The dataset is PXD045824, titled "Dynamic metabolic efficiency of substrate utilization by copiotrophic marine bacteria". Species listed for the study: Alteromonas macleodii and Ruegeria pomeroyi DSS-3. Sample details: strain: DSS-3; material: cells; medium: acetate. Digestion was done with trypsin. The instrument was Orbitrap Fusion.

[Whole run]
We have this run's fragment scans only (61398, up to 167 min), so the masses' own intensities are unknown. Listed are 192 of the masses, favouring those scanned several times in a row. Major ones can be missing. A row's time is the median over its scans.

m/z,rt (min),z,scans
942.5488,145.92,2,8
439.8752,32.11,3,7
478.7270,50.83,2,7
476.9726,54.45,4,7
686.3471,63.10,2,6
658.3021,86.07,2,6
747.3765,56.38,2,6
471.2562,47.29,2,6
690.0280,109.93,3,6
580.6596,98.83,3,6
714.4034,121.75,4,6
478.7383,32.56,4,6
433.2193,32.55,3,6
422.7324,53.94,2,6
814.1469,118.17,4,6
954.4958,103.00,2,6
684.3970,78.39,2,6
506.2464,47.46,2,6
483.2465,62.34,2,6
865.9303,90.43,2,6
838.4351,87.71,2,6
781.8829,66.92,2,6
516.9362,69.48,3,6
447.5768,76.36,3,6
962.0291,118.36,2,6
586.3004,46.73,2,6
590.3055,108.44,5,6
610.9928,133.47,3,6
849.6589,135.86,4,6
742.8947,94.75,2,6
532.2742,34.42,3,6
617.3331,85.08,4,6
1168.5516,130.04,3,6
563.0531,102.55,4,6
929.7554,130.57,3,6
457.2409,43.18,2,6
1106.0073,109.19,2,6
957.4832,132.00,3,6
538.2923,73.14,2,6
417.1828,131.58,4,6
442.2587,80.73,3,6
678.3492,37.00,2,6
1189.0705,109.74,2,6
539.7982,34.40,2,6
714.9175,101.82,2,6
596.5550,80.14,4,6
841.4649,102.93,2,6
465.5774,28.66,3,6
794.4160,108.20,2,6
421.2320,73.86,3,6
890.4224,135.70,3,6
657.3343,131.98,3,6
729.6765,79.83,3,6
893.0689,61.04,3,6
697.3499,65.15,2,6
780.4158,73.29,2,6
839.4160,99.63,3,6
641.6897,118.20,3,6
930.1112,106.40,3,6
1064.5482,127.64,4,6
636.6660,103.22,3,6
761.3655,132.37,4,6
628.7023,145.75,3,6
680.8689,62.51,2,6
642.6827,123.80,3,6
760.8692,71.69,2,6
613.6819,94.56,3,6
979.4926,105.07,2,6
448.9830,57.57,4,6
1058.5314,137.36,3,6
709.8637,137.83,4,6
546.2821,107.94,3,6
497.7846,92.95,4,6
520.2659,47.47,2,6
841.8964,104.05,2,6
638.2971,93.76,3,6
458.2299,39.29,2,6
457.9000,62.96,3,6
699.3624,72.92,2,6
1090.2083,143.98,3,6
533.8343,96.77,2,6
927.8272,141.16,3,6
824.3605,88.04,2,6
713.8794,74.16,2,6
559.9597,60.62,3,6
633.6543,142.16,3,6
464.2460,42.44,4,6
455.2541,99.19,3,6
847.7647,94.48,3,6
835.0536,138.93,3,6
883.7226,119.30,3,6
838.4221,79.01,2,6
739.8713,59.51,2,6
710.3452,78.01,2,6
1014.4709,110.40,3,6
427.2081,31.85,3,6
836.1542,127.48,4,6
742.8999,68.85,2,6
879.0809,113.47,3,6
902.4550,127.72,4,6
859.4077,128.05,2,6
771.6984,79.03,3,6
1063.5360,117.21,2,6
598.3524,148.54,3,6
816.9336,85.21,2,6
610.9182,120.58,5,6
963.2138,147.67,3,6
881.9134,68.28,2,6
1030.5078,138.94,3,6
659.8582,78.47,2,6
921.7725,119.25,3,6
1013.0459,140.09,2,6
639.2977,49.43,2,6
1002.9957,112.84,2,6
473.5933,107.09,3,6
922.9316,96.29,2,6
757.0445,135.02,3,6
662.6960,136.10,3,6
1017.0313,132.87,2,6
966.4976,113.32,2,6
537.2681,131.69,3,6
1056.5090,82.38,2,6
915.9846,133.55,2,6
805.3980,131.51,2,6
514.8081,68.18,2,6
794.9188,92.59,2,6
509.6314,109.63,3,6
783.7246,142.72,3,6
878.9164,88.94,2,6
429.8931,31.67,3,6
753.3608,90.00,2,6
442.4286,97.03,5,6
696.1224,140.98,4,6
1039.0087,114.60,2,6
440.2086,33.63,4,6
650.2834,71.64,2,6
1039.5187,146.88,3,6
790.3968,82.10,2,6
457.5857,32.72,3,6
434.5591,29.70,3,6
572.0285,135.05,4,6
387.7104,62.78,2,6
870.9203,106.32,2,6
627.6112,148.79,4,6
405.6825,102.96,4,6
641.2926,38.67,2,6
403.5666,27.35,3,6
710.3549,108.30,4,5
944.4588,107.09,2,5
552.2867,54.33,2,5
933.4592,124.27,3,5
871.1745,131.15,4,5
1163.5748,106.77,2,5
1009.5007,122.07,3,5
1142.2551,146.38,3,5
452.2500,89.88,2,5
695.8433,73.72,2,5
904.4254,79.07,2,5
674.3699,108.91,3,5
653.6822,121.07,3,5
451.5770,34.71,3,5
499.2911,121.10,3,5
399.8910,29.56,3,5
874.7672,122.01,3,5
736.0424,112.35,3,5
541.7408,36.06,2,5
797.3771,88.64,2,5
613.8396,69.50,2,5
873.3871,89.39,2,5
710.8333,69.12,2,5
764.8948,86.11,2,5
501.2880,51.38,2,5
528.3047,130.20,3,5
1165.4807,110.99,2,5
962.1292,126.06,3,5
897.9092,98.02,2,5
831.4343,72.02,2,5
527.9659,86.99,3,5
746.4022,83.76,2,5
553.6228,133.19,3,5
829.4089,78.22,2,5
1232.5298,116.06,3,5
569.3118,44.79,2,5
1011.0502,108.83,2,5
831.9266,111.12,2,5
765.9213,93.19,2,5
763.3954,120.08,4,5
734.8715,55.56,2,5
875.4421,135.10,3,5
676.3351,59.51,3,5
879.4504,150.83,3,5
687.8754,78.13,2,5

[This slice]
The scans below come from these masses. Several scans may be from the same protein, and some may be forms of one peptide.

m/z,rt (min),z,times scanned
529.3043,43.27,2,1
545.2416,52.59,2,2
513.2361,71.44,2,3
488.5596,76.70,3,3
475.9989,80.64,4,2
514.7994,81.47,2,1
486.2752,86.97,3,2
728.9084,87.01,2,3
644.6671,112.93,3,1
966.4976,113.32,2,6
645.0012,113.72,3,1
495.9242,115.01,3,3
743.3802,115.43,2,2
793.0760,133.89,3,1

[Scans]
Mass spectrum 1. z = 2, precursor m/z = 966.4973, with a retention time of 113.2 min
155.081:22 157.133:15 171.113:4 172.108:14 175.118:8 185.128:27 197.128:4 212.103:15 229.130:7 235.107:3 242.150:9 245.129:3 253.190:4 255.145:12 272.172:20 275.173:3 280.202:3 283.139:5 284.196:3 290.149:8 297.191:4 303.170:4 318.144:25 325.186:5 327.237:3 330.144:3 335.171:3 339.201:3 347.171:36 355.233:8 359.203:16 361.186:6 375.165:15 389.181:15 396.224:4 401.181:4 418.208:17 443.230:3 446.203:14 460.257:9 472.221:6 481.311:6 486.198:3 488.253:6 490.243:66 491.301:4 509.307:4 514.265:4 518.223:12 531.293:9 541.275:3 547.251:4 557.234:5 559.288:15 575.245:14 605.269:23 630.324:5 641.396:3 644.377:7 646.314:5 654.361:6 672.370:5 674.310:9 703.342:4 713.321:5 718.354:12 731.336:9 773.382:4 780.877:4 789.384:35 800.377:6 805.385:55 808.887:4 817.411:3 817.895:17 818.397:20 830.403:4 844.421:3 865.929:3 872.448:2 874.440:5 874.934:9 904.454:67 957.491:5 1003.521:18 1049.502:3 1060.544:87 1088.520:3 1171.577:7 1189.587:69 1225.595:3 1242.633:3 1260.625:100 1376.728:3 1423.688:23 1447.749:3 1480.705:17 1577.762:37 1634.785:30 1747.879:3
Matched peaks:
y1 +R	175.118
y2 +P	272.172
y3 +S	359.203
y4 +M	490.243
y5 +D	605.269
y6 +L	718.354
y7 +S	805.385
y8 +V	904.454
y9 +V	1003.521
y10 +G	1060.544
y11 +E	1189.587
y12 +A	1260.625
y13 +Y	1423.688
y14 +G	1480.705
y15 +P	1577.762
y15++	789.384
y16 +G	1634.785
y16++	817.895
y17 +I	1747.879
y17++	874.440
b2 +LA	185.128
b4 +IG	355.233
b6 +PG	509.307
b7 +Y	672.370
b9 +AE	872.448
y2-NH3	255.145
y11-H2O	1171.577
y13-H2O++	703.342
y15-NH3++	780.877
y16-H2O++	808.887
y17-NH3++	865.929
b3-H2O	280.202
b6-H2O	491.301
b7-H2O	654.361
a2	157.133
a4	327.237
a6	481.311
a7	644.377
precursor-H2O++	957.491
internal GP	155.081
internal IG	171.113
internal GPG	212.103
internal YA	235.107
internal AIG	242.150
internal PGY	318.144
internal IGPG	325.186
internal AIGP	339.201
internal GPGY	375.165
internal PGYA	389.181
internal PGYAE	518.223
internal PGYAEG	575.245
y16++ isotope	818.397
y17++ isotope	874.934
Match: LAIGPGYAEGVVSLDMSPR
Estimated confidence: high
Other contenders: n/a

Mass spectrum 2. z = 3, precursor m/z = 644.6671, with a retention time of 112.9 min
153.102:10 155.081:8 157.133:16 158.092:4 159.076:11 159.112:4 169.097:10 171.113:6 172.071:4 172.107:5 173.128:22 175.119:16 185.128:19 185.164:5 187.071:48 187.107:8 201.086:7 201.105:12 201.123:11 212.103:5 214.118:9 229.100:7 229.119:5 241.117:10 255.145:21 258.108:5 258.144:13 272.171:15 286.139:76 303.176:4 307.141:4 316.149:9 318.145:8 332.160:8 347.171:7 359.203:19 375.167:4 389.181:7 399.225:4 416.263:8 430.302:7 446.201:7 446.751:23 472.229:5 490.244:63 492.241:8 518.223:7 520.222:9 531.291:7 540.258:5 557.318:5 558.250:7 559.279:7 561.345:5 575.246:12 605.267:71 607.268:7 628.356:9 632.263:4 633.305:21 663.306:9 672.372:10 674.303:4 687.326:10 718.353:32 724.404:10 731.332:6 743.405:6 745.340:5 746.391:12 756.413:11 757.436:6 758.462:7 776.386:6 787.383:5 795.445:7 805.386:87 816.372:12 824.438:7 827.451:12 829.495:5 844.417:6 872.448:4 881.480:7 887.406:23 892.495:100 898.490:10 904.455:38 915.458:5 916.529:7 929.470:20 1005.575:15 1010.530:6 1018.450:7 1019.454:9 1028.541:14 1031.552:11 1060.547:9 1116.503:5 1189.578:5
Same neutral mass as scan 1, in a different charge state and at about the same time. Recurring here: that scan's y3, y4, y5, y6, y7, y8, y10 and y11.
Matched peaks:
y1 +R	175.119
y2 +P	272.171
y3 +S	359.203
y4 +M	490.244
y5 +D	605.267
y6 +L	718.353
y7 +S	805.386
y8 +V	904.455
y10 +GV	1060.547
y11 +E	1189.578
b2 +LA	185.128
b7	672.372
b8 +A	743.405
b9 +E	872.448
b10 +G	929.470
b11 +V	1028.541
y1-NH3	158.092
y2-NH3	255.145
y4-H2O	472.229
b11-H2O	1010.530
a2	157.133
internal GPG	212.103
internal AEG	258.108
internal EGV	286.139
internal SLD	316.149
internal PGY	318.145
internal GPGY	375.167
internal PGYA	389.181
internal PGYAE	518.223
internal PGYAEG	575.246
Match: LAIGPGYAEGVVSLDMSPR
Estimated confidence: high
Other contenders: n/a
Likely interfering peptide: GNPMAEFSMFR, charge 2, m/z 643.79; its peaks: b2 172.071, y4 540.258, y5 687.326, y6 816.372, y7 887.406, y8 1018.450

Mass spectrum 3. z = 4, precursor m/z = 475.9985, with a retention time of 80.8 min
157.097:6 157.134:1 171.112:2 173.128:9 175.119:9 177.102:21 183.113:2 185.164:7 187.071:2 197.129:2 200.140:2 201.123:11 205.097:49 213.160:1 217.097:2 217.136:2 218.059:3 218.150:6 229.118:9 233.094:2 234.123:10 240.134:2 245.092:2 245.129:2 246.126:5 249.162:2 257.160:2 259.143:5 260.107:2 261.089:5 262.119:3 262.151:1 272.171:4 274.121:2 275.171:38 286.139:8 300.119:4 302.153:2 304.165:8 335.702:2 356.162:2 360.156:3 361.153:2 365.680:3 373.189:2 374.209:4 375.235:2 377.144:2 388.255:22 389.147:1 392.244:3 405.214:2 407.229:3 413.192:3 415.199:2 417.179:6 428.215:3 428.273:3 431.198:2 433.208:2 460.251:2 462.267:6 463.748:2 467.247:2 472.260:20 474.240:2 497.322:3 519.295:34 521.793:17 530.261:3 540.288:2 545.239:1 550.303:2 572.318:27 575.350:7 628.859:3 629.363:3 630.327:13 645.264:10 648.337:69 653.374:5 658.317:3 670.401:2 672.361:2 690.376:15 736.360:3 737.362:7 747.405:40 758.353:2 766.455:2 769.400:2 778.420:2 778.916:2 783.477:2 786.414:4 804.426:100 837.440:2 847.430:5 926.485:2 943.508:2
Matched peaks:
y1 +R	175.119
y2 +P	272.171
y3 +R	428.273
y5 +LE	670.401
y5++	335.702
y6 +I	783.477
y6++	392.244
y7 +C(+57.02)	943.508
y7++	472.260
y8++ +V	521.793
y9++ +T	572.318
y10++ +I	628.859
y13++ +PSD	778.420
b2 +GC(+57.02)	218.059
b6	645.264
b7 +I	758.353
b13++	737.362
y4-NH3	540.288
y5-NH3	653.374
y6-NH3	766.455
y7-NH3	926.485
y7-NH3++	463.748
y10++ isotope	629.363
y13++ isotope	778.916
Match: GC(+57.02)KPSDITVC(+57.02)ILERPR
Estimated confidence: high
Other contenders: n/a

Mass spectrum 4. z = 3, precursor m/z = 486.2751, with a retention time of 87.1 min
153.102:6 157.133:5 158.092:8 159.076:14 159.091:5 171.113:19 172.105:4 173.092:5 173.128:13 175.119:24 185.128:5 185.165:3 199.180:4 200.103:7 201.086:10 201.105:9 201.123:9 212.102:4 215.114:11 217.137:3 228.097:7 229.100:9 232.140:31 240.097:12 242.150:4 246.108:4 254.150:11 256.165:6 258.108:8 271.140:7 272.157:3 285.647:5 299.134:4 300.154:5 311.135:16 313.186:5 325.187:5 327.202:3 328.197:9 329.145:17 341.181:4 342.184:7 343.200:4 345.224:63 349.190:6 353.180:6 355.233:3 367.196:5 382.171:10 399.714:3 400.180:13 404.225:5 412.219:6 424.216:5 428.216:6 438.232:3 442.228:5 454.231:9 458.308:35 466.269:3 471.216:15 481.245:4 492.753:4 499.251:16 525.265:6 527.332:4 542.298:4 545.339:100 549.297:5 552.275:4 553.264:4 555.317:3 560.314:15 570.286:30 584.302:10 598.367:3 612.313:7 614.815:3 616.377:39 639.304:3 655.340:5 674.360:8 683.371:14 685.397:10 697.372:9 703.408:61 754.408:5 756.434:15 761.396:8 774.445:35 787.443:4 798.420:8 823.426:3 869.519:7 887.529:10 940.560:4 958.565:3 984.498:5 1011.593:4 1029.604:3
Matched peaks:
y1 +R	175.119
y2 +G	232.140
y3 +I	345.224
y4 +L	458.308
y5 +S	545.339
y6 +A	616.377
y7 +S	703.408
y8 +A	774.445
y9 +L	887.529
y10 +A	958.565
y11 +A	1029.604
b2 +VA	171.113
b3 +E	300.154
b4 +Q	428.216
b5 +A	499.251
b6 +A	570.286
b7 +L	683.371
b8 +A	754.408
y1-NH3	158.092
y2-NH3	215.114
y3-NH3	328.197
y5-H2O	527.332
y6-H2O	598.367
y7-H2O	685.397
y7-H2O++	343.200
y8-H2O	756.434
y9-H2O	869.519
y10-H2O	940.560
y11-H2O	1011.593
b2-H2O	153.102
b5-H2O	481.245
b6-H2O	552.275
b6-NH3	553.264
b9-H2O	823.426
a3	272.157
internal AL-CO	157.133
internal AS	159.076
internal AE-CO	173.092
internal SL-CO	173.128
internal AL	185.128
internal QA	200.103
internal AE	201.086
internal SL	201.123
internal SAS-H2O	228.097
internal EQ-H2O	240.097
internal SAS	246.108
internal AAL	256.165
internal EQ	258.108
internal QAA	271.140
internal AEQ-H2O	311.135
internal AALA	327.202
internal AEQ	329.145
internal AEQA	400.180
Match: VAEQAALASASLIGR
Estimated confidence: high
Other contenders: n/a

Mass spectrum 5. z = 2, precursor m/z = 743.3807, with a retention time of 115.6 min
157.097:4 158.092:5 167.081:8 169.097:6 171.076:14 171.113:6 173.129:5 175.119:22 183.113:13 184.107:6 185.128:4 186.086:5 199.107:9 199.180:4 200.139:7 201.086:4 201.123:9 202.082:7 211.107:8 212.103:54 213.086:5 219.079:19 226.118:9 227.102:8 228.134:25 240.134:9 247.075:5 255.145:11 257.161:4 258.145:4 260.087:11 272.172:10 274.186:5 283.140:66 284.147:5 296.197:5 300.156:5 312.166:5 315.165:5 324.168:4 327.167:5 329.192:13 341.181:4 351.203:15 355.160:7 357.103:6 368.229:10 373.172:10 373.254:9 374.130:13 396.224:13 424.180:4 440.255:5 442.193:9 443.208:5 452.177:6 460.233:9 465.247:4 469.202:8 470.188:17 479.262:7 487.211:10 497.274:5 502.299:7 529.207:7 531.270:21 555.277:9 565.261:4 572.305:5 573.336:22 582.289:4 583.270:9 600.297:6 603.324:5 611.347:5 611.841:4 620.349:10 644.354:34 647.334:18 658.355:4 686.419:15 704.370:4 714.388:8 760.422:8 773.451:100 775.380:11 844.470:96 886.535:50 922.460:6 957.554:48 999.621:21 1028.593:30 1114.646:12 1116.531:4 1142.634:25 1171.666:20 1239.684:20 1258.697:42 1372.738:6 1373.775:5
Matched peaks:
y1 +R	175.119
y2 +P	272.172
y3 +G	329.192
y4 +M	460.233
y5 +A	531.270
y6 +I	644.354
y8 +TV	844.470
y9 +L	957.554
y10 +A	1028.593
y11 +N	1142.634
y12 +P	1239.684
y12++	620.349
b2 +DM	247.075
b5 +PNA	529.207
y1-NH3	158.092
y2-NH3	255.145
y3-NH3	312.166
y4-NH3	443.208
y12-H2O++	611.347
a2	219.079
internal PNA	283.140
internal PNAL	396.224
internal PNALT	497.274
Match: DMPNALTVIAMGPR
Estimated confidence: high
Other contenders: n/a

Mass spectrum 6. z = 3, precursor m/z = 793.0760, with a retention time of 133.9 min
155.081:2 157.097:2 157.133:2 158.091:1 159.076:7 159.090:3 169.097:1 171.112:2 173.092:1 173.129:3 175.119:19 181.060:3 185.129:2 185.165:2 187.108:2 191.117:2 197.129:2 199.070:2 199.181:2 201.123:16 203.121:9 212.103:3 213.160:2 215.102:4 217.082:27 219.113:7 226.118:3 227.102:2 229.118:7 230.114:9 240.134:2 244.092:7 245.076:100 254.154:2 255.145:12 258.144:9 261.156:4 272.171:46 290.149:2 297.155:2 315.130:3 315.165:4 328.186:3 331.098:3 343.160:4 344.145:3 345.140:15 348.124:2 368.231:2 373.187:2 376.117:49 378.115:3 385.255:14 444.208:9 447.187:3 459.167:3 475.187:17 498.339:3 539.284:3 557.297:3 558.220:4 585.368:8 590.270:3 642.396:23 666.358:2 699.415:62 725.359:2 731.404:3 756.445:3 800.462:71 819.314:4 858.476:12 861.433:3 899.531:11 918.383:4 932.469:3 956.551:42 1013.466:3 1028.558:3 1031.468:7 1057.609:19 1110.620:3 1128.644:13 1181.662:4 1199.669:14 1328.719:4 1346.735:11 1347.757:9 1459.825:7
Matched peaks:
y1 +R	175.119
y2 +P	272.171
y3 +L	385.255
y4 +L	498.339
y5 +S	585.368
y6 +G	642.396
y7 +G	699.415
y8 +T	800.462
y9 +V	899.531
y10 +G	956.551
y12 +AT	1128.644
y13 +A	1199.669
y14 +F	1346.735
y15 +I	1459.825
b2 +DE	245.076
b3 +M	376.117
b4 +V	475.187
b7 +TQD	819.314
b8 +V	918.383
b9 +I	1031.468
y1-NH3	158.091
y2-NH3	255.145
y3-NH3	368.231
y12-H2O	1110.620
y13-H2O	1181.662
y14-H2O	1328.719
b5-H2O	558.220
b9-H2O	1013.466
a2	217.082
a3	348.124
a4	447.187
internal AT-H2O	155.081
internal GV	157.097
internal TG	159.076
internal AT	173.092
internal VT-CO	173.129
internal VI-CO	185.165
internal DV-CO	187.108
internal FA-CO	191.117
internal VT	201.123
internal TQ-H2O	212.103
internal VI	213.160
internal DV	215.102
internal FA	219.113
internal TQ	230.114
internal TGV-H2O	240.134
internal QD	244.092
internal TGV	258.144
internal FAA	290.149
internal GVTG	315.165
internal DVI	328.186
internal QDV	343.160
internal TQD	345.140
internal VTQD	444.208
Match: DEMVTQDVIFAATGVTGGSLLPR
Estimated confidence: high
Other contenders: n/a

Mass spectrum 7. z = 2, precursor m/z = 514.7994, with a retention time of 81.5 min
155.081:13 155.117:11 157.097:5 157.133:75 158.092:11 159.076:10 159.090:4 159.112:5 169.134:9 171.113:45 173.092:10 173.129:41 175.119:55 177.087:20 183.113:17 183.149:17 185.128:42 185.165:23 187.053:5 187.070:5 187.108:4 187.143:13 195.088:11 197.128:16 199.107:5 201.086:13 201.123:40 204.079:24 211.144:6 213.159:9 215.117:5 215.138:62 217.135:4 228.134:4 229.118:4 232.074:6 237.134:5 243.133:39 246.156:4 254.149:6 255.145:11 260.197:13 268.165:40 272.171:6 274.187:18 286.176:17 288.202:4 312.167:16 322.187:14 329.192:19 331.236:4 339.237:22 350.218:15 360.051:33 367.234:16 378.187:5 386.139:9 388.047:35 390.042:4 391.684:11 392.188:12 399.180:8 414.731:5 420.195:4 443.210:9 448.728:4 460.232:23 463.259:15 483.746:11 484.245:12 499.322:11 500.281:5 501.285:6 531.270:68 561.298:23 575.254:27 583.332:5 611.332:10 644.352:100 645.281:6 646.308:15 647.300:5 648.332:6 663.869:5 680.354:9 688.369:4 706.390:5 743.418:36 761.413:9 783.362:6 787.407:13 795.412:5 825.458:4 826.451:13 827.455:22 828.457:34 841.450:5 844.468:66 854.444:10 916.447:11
Compared with scan 5, the neutral mass is about 457.16 Da lighter. Shared peaks include scan 5's y1, y2, y3, y4, y5, y6 and y8.
Matched peaks:
y1 +R	175.119
y2 +P	272.171
y3 +G	329.192
y4 +M	460.232
y5 +A	531.270
y6 +I	644.352
y7 +V	743.418
y8 +T	844.468
b2 +AL	185.128
b3 +T	286.176
y1-NH3	158.092
y2-NH3	255.145
y3-NH3	312.167
y4-NH3	443.210
y8-H2O	826.451
b3-H2O	268.165
b4-H2O	367.234
a2	157.133
Match: ALTVIAMGPR
Estimated confidence: high
Other contenders: n/a

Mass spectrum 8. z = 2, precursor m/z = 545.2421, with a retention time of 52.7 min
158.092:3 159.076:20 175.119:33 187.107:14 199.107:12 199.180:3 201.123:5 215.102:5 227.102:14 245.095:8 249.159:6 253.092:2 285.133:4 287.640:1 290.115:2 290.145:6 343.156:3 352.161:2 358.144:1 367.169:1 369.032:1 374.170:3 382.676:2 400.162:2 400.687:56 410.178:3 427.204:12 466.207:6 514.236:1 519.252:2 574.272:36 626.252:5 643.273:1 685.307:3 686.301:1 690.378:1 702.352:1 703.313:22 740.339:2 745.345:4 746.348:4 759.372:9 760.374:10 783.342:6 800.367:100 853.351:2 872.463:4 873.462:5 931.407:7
Matched peaks:
y1 +R	175.119
y2 +D	290.145
y3 +H	427.204
y4 +F	574.272
y4++	287.640
y5 +E	703.313
y5++	352.161
y6 +P	800.367
y6++	400.687
y7 +M	931.407
y7++	466.207
b2 +SA	159.076
b3 +M	290.115
y1-NH3	158.092
y3-NH3	410.178
y5-H2O	685.307
y5-H2O++	343.156
y6-NH3	783.342
internal PE-CO	199.107
internal PE	227.102
internal HD	253.092
internal FH	285.133
internal MPE	358.144
internal PEF	374.170
internal FHD	400.162
internal PEFHD	626.252
Match: SAMPEFHDR
Estimated confidence: high
Other contenders: n/a

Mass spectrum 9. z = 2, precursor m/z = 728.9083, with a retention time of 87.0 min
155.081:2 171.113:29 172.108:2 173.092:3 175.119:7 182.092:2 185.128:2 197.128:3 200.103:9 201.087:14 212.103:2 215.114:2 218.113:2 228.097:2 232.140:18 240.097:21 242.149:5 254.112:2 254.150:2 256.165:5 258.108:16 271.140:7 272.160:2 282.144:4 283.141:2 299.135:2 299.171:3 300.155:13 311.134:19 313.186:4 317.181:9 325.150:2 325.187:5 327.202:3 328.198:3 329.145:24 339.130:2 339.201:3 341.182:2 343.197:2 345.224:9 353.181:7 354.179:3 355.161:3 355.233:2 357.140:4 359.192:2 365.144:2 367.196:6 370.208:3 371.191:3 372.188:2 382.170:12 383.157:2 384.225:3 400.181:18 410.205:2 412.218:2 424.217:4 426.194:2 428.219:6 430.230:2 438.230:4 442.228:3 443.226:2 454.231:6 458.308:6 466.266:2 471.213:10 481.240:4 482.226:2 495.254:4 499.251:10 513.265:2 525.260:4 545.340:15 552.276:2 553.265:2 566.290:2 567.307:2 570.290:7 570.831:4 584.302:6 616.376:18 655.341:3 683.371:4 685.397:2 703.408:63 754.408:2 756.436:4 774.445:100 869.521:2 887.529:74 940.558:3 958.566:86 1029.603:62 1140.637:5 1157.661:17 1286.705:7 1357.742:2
The same neutral mass as scan 4, in a different charge state and at about the same time. The peaks in common include that scan's y4, y5, y6, y7, y8, y9, y10 and y11.
Matched peaks:
y1 +R	175.119
y2 +G	232.140
y3 +I	345.224
y4 +L	458.308
y5 +S	545.340
y6 +A	616.376
y7 +S	703.408
y8 +A	774.445
y9 +L	887.529
y10 +A	958.566
y11 +A	1029.603
y12 +Q	1157.661
y13 +E	1286.705
y14 +A	1357.742
b2 +VA	171.113
b3 +E	300.155
b5 +QA	499.251
b6 +A	570.290
b7 +L	683.371
b8 +A	754.408
y2-NH3	215.114
y3-NH3	328.198
y7-H2O	685.397
y8-H2O	756.436
y9-H2O	869.521
y10-H2O	940.558
y12-NH3	1140.637
b3-H2O	282.144
b4-H2O	410.205
b5-H2O	481.240
b5-NH3	482.226
b6-H2O	552.276
b6-NH3	553.265
a3	272.160
internal QA-CO	172.108
internal AE-CO	173.092
internal AL	185.128
internal QA	200.103
internal AE	201.087
internal EQ-H2O	240.097
internal AAL	256.165
internal EQ	258.108
internal QAA	271.140
internal AEQ-H2O	311.134
internal AALA	327.202
internal AEQ	329.145
internal ALAS	343.197
internal SASL	359.192
internal QAAL	384.225
internal AEQA	400.181
Match: VAEQAALASASLIGR
Estimated confidence: high
Other contenders: n/a

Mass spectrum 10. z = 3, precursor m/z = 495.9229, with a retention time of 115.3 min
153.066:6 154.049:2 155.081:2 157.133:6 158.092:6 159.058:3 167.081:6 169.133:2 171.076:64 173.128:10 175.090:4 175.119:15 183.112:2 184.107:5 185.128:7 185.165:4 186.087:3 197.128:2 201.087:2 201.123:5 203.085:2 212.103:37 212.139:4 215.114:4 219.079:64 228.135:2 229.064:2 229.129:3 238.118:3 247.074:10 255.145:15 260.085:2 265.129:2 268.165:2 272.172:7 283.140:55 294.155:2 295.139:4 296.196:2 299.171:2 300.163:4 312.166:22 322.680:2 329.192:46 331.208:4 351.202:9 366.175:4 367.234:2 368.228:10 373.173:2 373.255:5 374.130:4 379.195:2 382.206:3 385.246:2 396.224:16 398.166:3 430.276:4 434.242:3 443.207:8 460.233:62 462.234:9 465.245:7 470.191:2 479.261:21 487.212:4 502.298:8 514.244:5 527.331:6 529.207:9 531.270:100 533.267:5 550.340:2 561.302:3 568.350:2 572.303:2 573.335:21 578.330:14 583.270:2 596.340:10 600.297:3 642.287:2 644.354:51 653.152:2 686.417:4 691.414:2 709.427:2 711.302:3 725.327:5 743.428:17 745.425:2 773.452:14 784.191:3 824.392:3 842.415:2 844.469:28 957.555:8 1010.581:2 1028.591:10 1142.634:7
Same neutral mass as scan 5, at another charge and at about the same time. Shared peaks include that scan's y3, y4, y5, y6, y8, y9, y10 and y11.
Matched peaks:
y1 +R	175.119
y2 +P	272.172
y3 +G	329.192
y4 +M	460.233
y5 +A	531.270
y6 +I	644.354
y6++	322.680
y7 +V	743.428
y8 +T	844.469
y9 +L	957.555
y10 +A	1028.591
y11 +N	1142.634
b2 +DM	247.074
b5 +PNA	529.207
b6 +L	642.287
y1-NH3	158.092
y2-NH3	255.145
y3-NH3	312.166
y4-NH3	443.207
y5-NH3	514.244
y10-H2O	1010.581
b2-H2O	229.064
b7-H2O	725.327
b8-H2O	824.392
a2	219.079
internal GP	155.081
internal AL-CO	157.133
internal TV-CO	173.128
internal AM-CO	175.090
internal TV-H2O	183.112
internal PN-CO	184.107
internal AL	185.128
internal NA	186.087
internal TV	201.123
internal AM	203.085
internal PN	212.103
internal PNA	283.140
internal NAL	299.171
internal ALTV	385.246
internal PNAL	396.224
internal PNALTV	596.340
Match: DMPNALTVIAMGPR
Estimated confidence: high
Other contenders: n/a

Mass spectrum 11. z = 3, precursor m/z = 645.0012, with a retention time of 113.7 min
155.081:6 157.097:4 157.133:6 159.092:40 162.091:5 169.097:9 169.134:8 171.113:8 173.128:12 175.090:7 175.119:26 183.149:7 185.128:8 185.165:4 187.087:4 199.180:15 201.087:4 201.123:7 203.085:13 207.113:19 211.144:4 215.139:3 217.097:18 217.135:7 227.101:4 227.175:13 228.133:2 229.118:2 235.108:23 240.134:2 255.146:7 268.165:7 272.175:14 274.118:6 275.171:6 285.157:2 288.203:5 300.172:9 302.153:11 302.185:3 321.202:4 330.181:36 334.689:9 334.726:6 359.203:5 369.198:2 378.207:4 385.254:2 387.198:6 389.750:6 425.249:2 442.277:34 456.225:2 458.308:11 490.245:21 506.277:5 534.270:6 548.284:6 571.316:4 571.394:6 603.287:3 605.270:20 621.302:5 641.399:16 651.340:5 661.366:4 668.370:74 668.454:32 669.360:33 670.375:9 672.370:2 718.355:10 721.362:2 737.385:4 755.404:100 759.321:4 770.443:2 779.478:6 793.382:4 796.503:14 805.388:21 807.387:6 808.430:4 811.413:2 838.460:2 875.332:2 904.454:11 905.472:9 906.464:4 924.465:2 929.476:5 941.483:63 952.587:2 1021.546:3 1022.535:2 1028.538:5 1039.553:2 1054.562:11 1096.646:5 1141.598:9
Matched peaks:
y1 +R	175.119
y2 +P	272.175
y3 +S	359.203
y4 +M	490.245
y5 +D	605.270
y6 +L	718.355
y7 +S	805.388
y8 +V	904.454
b2 +LA	185.128
b7	672.370
b10 +AEG	929.476
b11 +V	1028.538
y2-NH3	255.146
a2	157.133
Match: LAIGPGYAEGVVSLDMSPR selected as M+1
Estimated confidence: high
Other contenders: n/a

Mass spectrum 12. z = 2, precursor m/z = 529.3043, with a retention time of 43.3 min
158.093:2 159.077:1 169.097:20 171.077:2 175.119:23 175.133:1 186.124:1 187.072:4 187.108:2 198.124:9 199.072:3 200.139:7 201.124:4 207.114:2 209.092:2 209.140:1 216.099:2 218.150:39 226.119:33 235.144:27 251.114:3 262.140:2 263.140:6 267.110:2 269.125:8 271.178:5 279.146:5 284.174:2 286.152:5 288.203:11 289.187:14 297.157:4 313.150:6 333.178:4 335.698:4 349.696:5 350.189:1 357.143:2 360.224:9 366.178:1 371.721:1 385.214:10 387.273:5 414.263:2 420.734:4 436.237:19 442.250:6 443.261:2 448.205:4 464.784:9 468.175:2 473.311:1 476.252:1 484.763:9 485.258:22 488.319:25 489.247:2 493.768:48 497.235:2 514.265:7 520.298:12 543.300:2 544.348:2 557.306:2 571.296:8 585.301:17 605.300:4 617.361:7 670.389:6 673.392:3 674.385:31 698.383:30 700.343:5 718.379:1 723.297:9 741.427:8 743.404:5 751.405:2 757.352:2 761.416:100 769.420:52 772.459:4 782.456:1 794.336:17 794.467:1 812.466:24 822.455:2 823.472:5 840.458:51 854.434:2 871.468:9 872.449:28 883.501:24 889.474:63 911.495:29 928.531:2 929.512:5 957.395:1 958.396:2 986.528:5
Matched peaks:
y2 +AK	218.150
y3 +A	289.187
y4 +A	360.224
y5 +L	473.311
y6 +A	544.348
y7 +E	673.392
y8 +V	772.459
y9++ +R	464.784
b2 +ER	286.152
b3 +V	385.214
b4 +E	514.265
b5 +A	585.301
b6 +L	698.383
b6++	349.696
b7 +A	769.420
b8 +A	840.458
b8++	420.734
b9 +A	911.495
y2-H2O	200.139
y2-NH3	201.124
y3-H2O	271.178
b2-NH3	269.125
b4-NH3	497.235
b7-H2O	751.405
b8-H2O	822.455
a5	557.306
a6	670.389
a7	741.427
a8	812.466
a9	883.501
precursor-H2O++	520.298
Match: ERVEALAAAK
Estimated confidence: high
Other contenders: n/a
Likely interfering peptide: APQSGETVIR, charge 2, m/z 529.29; its peaks: b2 169.097, y1 175.119, y2 288.203, b3 297.157, y3 387.273, y4 488.319, y5 617.361, y6 674.385, y7 761.416, y8 889.474, y9 986.528

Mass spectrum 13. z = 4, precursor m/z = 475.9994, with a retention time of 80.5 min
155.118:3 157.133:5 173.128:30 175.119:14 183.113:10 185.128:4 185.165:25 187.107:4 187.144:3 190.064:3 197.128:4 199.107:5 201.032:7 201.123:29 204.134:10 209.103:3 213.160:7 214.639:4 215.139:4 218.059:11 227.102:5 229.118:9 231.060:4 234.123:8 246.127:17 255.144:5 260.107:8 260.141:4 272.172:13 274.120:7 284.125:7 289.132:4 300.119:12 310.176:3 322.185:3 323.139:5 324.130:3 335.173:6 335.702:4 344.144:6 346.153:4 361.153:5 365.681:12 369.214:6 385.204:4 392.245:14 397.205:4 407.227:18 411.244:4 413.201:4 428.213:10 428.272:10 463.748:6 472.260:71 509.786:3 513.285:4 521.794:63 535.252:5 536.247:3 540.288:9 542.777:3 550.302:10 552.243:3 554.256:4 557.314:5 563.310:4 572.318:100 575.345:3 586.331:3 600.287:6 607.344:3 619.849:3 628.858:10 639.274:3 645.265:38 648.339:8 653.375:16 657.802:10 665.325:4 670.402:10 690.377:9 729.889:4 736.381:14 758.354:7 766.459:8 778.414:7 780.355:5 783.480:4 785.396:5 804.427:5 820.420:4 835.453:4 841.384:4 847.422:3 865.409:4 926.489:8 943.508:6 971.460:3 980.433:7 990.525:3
Same precursor as scan 3 and at about the same time. The peaks in common include that scan's y6, y6++, y7, y7++, y8++, y9++, y10++ and y13++.
Matched peaks:
y1 +R	175.119
y2 +P	272.172
y3 +R	428.272
y3++	214.639
y4 +E	557.314
y5 +L	670.402
y5++	335.702
y6 +I	783.480
y6++	392.245
y7 +C(+57.02)	943.508
y7++	472.260
y8++ +V	521.794
y9++ +T	572.318
y10++ +I	628.858
y12++ +SD	729.889
y13++ +P	778.414
b2 +GC(+57.02)	218.059
b3 +K	346.153
b6 +PSD	645.265
b6++	323.139
b7 +I	758.354
y2-NH3	255.144
y3-NH3	411.244
y4-NH3	540.288
y5-NH3	653.375
y6-NH3	766.459
y7-NH3	926.489
y7-NH3++	463.748
y8-NH3++	513.285
y9-H2O++	563.310
y10-H2O++	619.849
b8-H2O	841.384
a2	190.064
internal TV-CO	173.128
internal TV-H2O	183.113
internal IT-CO	187.144
internal IT-H2O	197.128
internal TV	201.123
internal IT	215.139
internal C(+57.02)I-CO	246.127
internal VC(+57.02)	260.107
internal C(+57.02)I	274.120
internal C(+57.02)K	289.132
internal PSD	300.119
internal TVC(+57.02)	361.153
internal PSDI	413.201
internal KPSD	428.213
Match: GC(+57.02)KPSDITVC(+57.02)ILERPR
Estimated confidence: high
Other contenders: n/a
Likely interfering peptide: LDDLDAHLAEMKG, charge 3, m/z 476.57; its peaks: y2 204.134, b2 229.118, y3 335.173, b3 344.144, y5 535.252, y6 648.339, b7 780.355, y7 785.396, y9 971.460

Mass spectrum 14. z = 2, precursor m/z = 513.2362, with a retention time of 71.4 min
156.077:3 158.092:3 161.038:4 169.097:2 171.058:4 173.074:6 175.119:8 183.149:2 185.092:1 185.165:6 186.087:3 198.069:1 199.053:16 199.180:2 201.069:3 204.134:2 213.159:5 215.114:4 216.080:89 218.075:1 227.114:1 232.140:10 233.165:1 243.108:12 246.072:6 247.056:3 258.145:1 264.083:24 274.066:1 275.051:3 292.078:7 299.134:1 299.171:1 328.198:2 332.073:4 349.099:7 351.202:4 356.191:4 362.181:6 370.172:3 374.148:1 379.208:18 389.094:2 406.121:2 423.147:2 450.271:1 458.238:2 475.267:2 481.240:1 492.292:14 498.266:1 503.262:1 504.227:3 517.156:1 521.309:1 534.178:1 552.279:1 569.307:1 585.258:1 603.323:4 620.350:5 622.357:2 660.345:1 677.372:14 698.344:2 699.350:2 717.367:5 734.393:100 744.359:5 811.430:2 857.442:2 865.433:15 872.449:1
Matched peaks:
y1 +R	175.119
y2 +G	232.140
y3 +F	379.208
y4 +I	492.292
y5 +Q	620.350
y6 +G	677.372
y7 +G	734.393
y8 +M	865.433
b2 +C(+57.02)M	292.078
b3 +G	349.099
b4 +G	406.121
b5 +Q	534.178
y1-NH3	158.092
y2-NH3	215.114
y3-NH3	362.181
y4-NH3	475.267
y5-NH3	603.323
y6-NH3	660.345
y7-NH3	717.367
b2-H2O	274.066
b5-NH3	517.156
a2	264.083
precursor-H2O++	504.227
internal GQ	186.087
internal GGQ	243.108
internal GQI	299.171
internal GGQI	356.191
internal MGGQ	374.148
Match: C(+57.02)MGGQIFGR
Estimated confidence: high
Other contenders: n/a

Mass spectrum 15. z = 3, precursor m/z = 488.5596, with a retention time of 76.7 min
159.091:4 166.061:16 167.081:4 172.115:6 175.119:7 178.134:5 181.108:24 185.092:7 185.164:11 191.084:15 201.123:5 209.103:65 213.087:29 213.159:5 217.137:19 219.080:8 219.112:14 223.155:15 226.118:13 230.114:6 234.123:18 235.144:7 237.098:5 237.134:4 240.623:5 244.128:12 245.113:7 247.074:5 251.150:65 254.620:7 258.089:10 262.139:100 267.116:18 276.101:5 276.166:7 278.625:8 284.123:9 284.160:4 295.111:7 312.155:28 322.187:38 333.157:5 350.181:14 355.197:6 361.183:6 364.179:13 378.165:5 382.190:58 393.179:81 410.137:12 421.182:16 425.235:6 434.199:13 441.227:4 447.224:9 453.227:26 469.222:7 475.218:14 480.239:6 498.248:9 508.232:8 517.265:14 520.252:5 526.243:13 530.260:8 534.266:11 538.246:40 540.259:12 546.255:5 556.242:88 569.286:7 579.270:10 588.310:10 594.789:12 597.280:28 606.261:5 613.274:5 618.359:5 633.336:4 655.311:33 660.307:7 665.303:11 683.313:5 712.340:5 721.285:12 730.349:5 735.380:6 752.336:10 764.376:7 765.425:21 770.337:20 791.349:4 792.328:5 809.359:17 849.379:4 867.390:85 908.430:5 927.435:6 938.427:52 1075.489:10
Matched peaks:
y2 +DK	262.139
y3 +M	393.179
y4 +Y	556.242
y4++	278.625
y5 +V	655.311
y6 +D	770.337
y7 +P	867.390
y7++	434.199
y8 +A	938.427
y9 +H	1075.489
y9++	538.246
y10++ +L	594.789
y11++ +M	660.307
b3 +GSM	276.101
b5 +LH	526.243
b6 +A	597.280
b8 +PD	809.359
b9 +V	908.430
y2-H2O	244.128
y2-NH3	245.113
y7-H2O	849.379
b3-H2O	258.089
b5-H2O	508.232
b5-H2O++	254.620
b6-H2O	579.270
b8-H2O	791.349
a5	498.248
a6	569.286
internal HA-CO	181.108
internal PD-CO	185.092
internal SM-CO	191.084
internal HA	209.103
internal PD	213.087
internal SM	219.080
internal LH-CO	223.155
internal MD	247.074
internal LH	251.150
internal YM-CO	267.116
internal APD	284.123
internal YM	295.111
internal PDV	312.155
internal LHA	322.187
internal DVY	378.165
internal MLH	382.190
internal YMD	410.137
internal HAPD	421.182
internal MLHA	453.227
internal SMLH	469.222
internal PDVY	475.218
internal PDVYM	606.261
internal PDVYMD	721.285
Match: GSMLHAPDVYMDK
Estimated confidence: high
Other contenders: n/a

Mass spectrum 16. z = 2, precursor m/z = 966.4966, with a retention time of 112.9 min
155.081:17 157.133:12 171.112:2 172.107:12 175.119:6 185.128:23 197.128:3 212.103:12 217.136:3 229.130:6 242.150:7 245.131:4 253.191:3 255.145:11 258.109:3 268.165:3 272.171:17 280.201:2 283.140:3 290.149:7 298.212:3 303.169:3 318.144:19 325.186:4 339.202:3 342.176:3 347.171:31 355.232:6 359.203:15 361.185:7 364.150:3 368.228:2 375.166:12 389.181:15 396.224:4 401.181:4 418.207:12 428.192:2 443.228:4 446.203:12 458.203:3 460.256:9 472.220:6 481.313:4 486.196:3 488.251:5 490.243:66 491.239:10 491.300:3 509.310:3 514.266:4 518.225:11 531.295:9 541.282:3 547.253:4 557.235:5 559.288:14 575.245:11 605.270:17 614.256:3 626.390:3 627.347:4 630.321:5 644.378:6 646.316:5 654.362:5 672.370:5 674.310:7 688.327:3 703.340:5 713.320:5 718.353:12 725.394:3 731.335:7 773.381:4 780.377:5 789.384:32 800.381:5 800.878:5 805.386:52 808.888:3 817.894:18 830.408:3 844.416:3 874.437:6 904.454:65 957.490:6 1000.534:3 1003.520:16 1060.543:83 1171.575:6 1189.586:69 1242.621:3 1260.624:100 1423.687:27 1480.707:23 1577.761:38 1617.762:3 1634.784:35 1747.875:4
The same neutral mass as scan 2, in a different charge state and at about the same time. The peaks in common include scan 2's y3, y4, y5, y6, y7, y8, y10 and y11.
Matched peaks:
y1 +R	175.119
y2 +P	272.171
y3 +S	359.203
y4 +M	490.243
y5 +D	605.270
y6 +L	718.353
y7 +S	805.386
y8 +V	904.454
y9 +V	1003.520
y10 +G	1060.543
y11 +E	1189.586
y12 +A	1260.624
y13 +Y	1423.687
y14 +G	1480.707
y15 +P	1577.761
y15++	789.384
y16 +G	1634.784
y16++	817.894
y17 +I	1747.875
y17++	874.437
b2 +LA	185.128
b3 +I	298.212
b4 +G	355.232
b6 +PG	509.310
b7 +Y	672.370
y2-NH3	255.145
y3-NH3	342.176
y11-H2O	1171.575
y12-H2O	1242.621
y13-H2O++	703.340
y15-H2O++	780.377
y16-NH3	1617.762
y16-H2O++	808.888
b3-H2O	280.201
b6-H2O	491.300
b7-H2O	654.362
b8-H2O	725.394
a2	157.133
a6	481.313
a7	644.378
precursor-H2O++	957.490
internal GP	155.081
internal IG	171.112
internal GPG	212.103
internal AIG	242.150
internal AEG	258.109
internal IGP	268.165
internal PGY	318.144
internal IGPG	325.186
internal AIGP	339.202
internal YAE	364.150
internal GPGY	375.166
internal PGYA	389.181
internal PGYAE	518.225
internal PGYAEG	575.245
Match: LAIGPGYAEGVVSLDMSPR
Estimated confidence: high
Other contenders: n/a

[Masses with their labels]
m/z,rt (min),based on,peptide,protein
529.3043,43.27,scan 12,ERVEALAAAK,glpX
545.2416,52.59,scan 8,SAMPEFHDR,glpX
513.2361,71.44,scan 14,C(+57.02)MGGQIFGR,glpX
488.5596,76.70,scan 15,GSMLHAPDVYMDK,glpX
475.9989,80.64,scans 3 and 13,GC(+57.02)KPSDITVC(+57.02)ILERPR,glpX
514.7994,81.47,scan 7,ALTVIAMGPR,glpX
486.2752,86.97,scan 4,VAEQAALASASLIGR,glpX
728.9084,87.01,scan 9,VAEQAALASASLIGR,glpX
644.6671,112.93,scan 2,LAIGPGYAEGVVSLDMSPR,glpX
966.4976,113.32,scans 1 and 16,LAIGPGYAEGVVSLDMSPR,glpX
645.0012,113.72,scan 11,LAIGPGYAEGVVSLDMSPR selected as M+1,glpX
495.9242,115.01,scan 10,DMPNALTVIAMGPR,glpX
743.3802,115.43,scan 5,DMPNALTVIAMGPR,glpX
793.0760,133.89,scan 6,DEMVTQDVIFAATGVTGGSLLPR,glpX

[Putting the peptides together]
- Scans 1, 2, 3, 4, 5, 6, 7, 8, 9, 10, 11, 12, 13, 14, 15 and 16: 10 peptides of Fructose-1,6-bisphosphatase (glpX, A0A850LJY3). These scans cover residues 2-10, 19-33, 103-174, 232-240 and 267-289 of its 320 residues.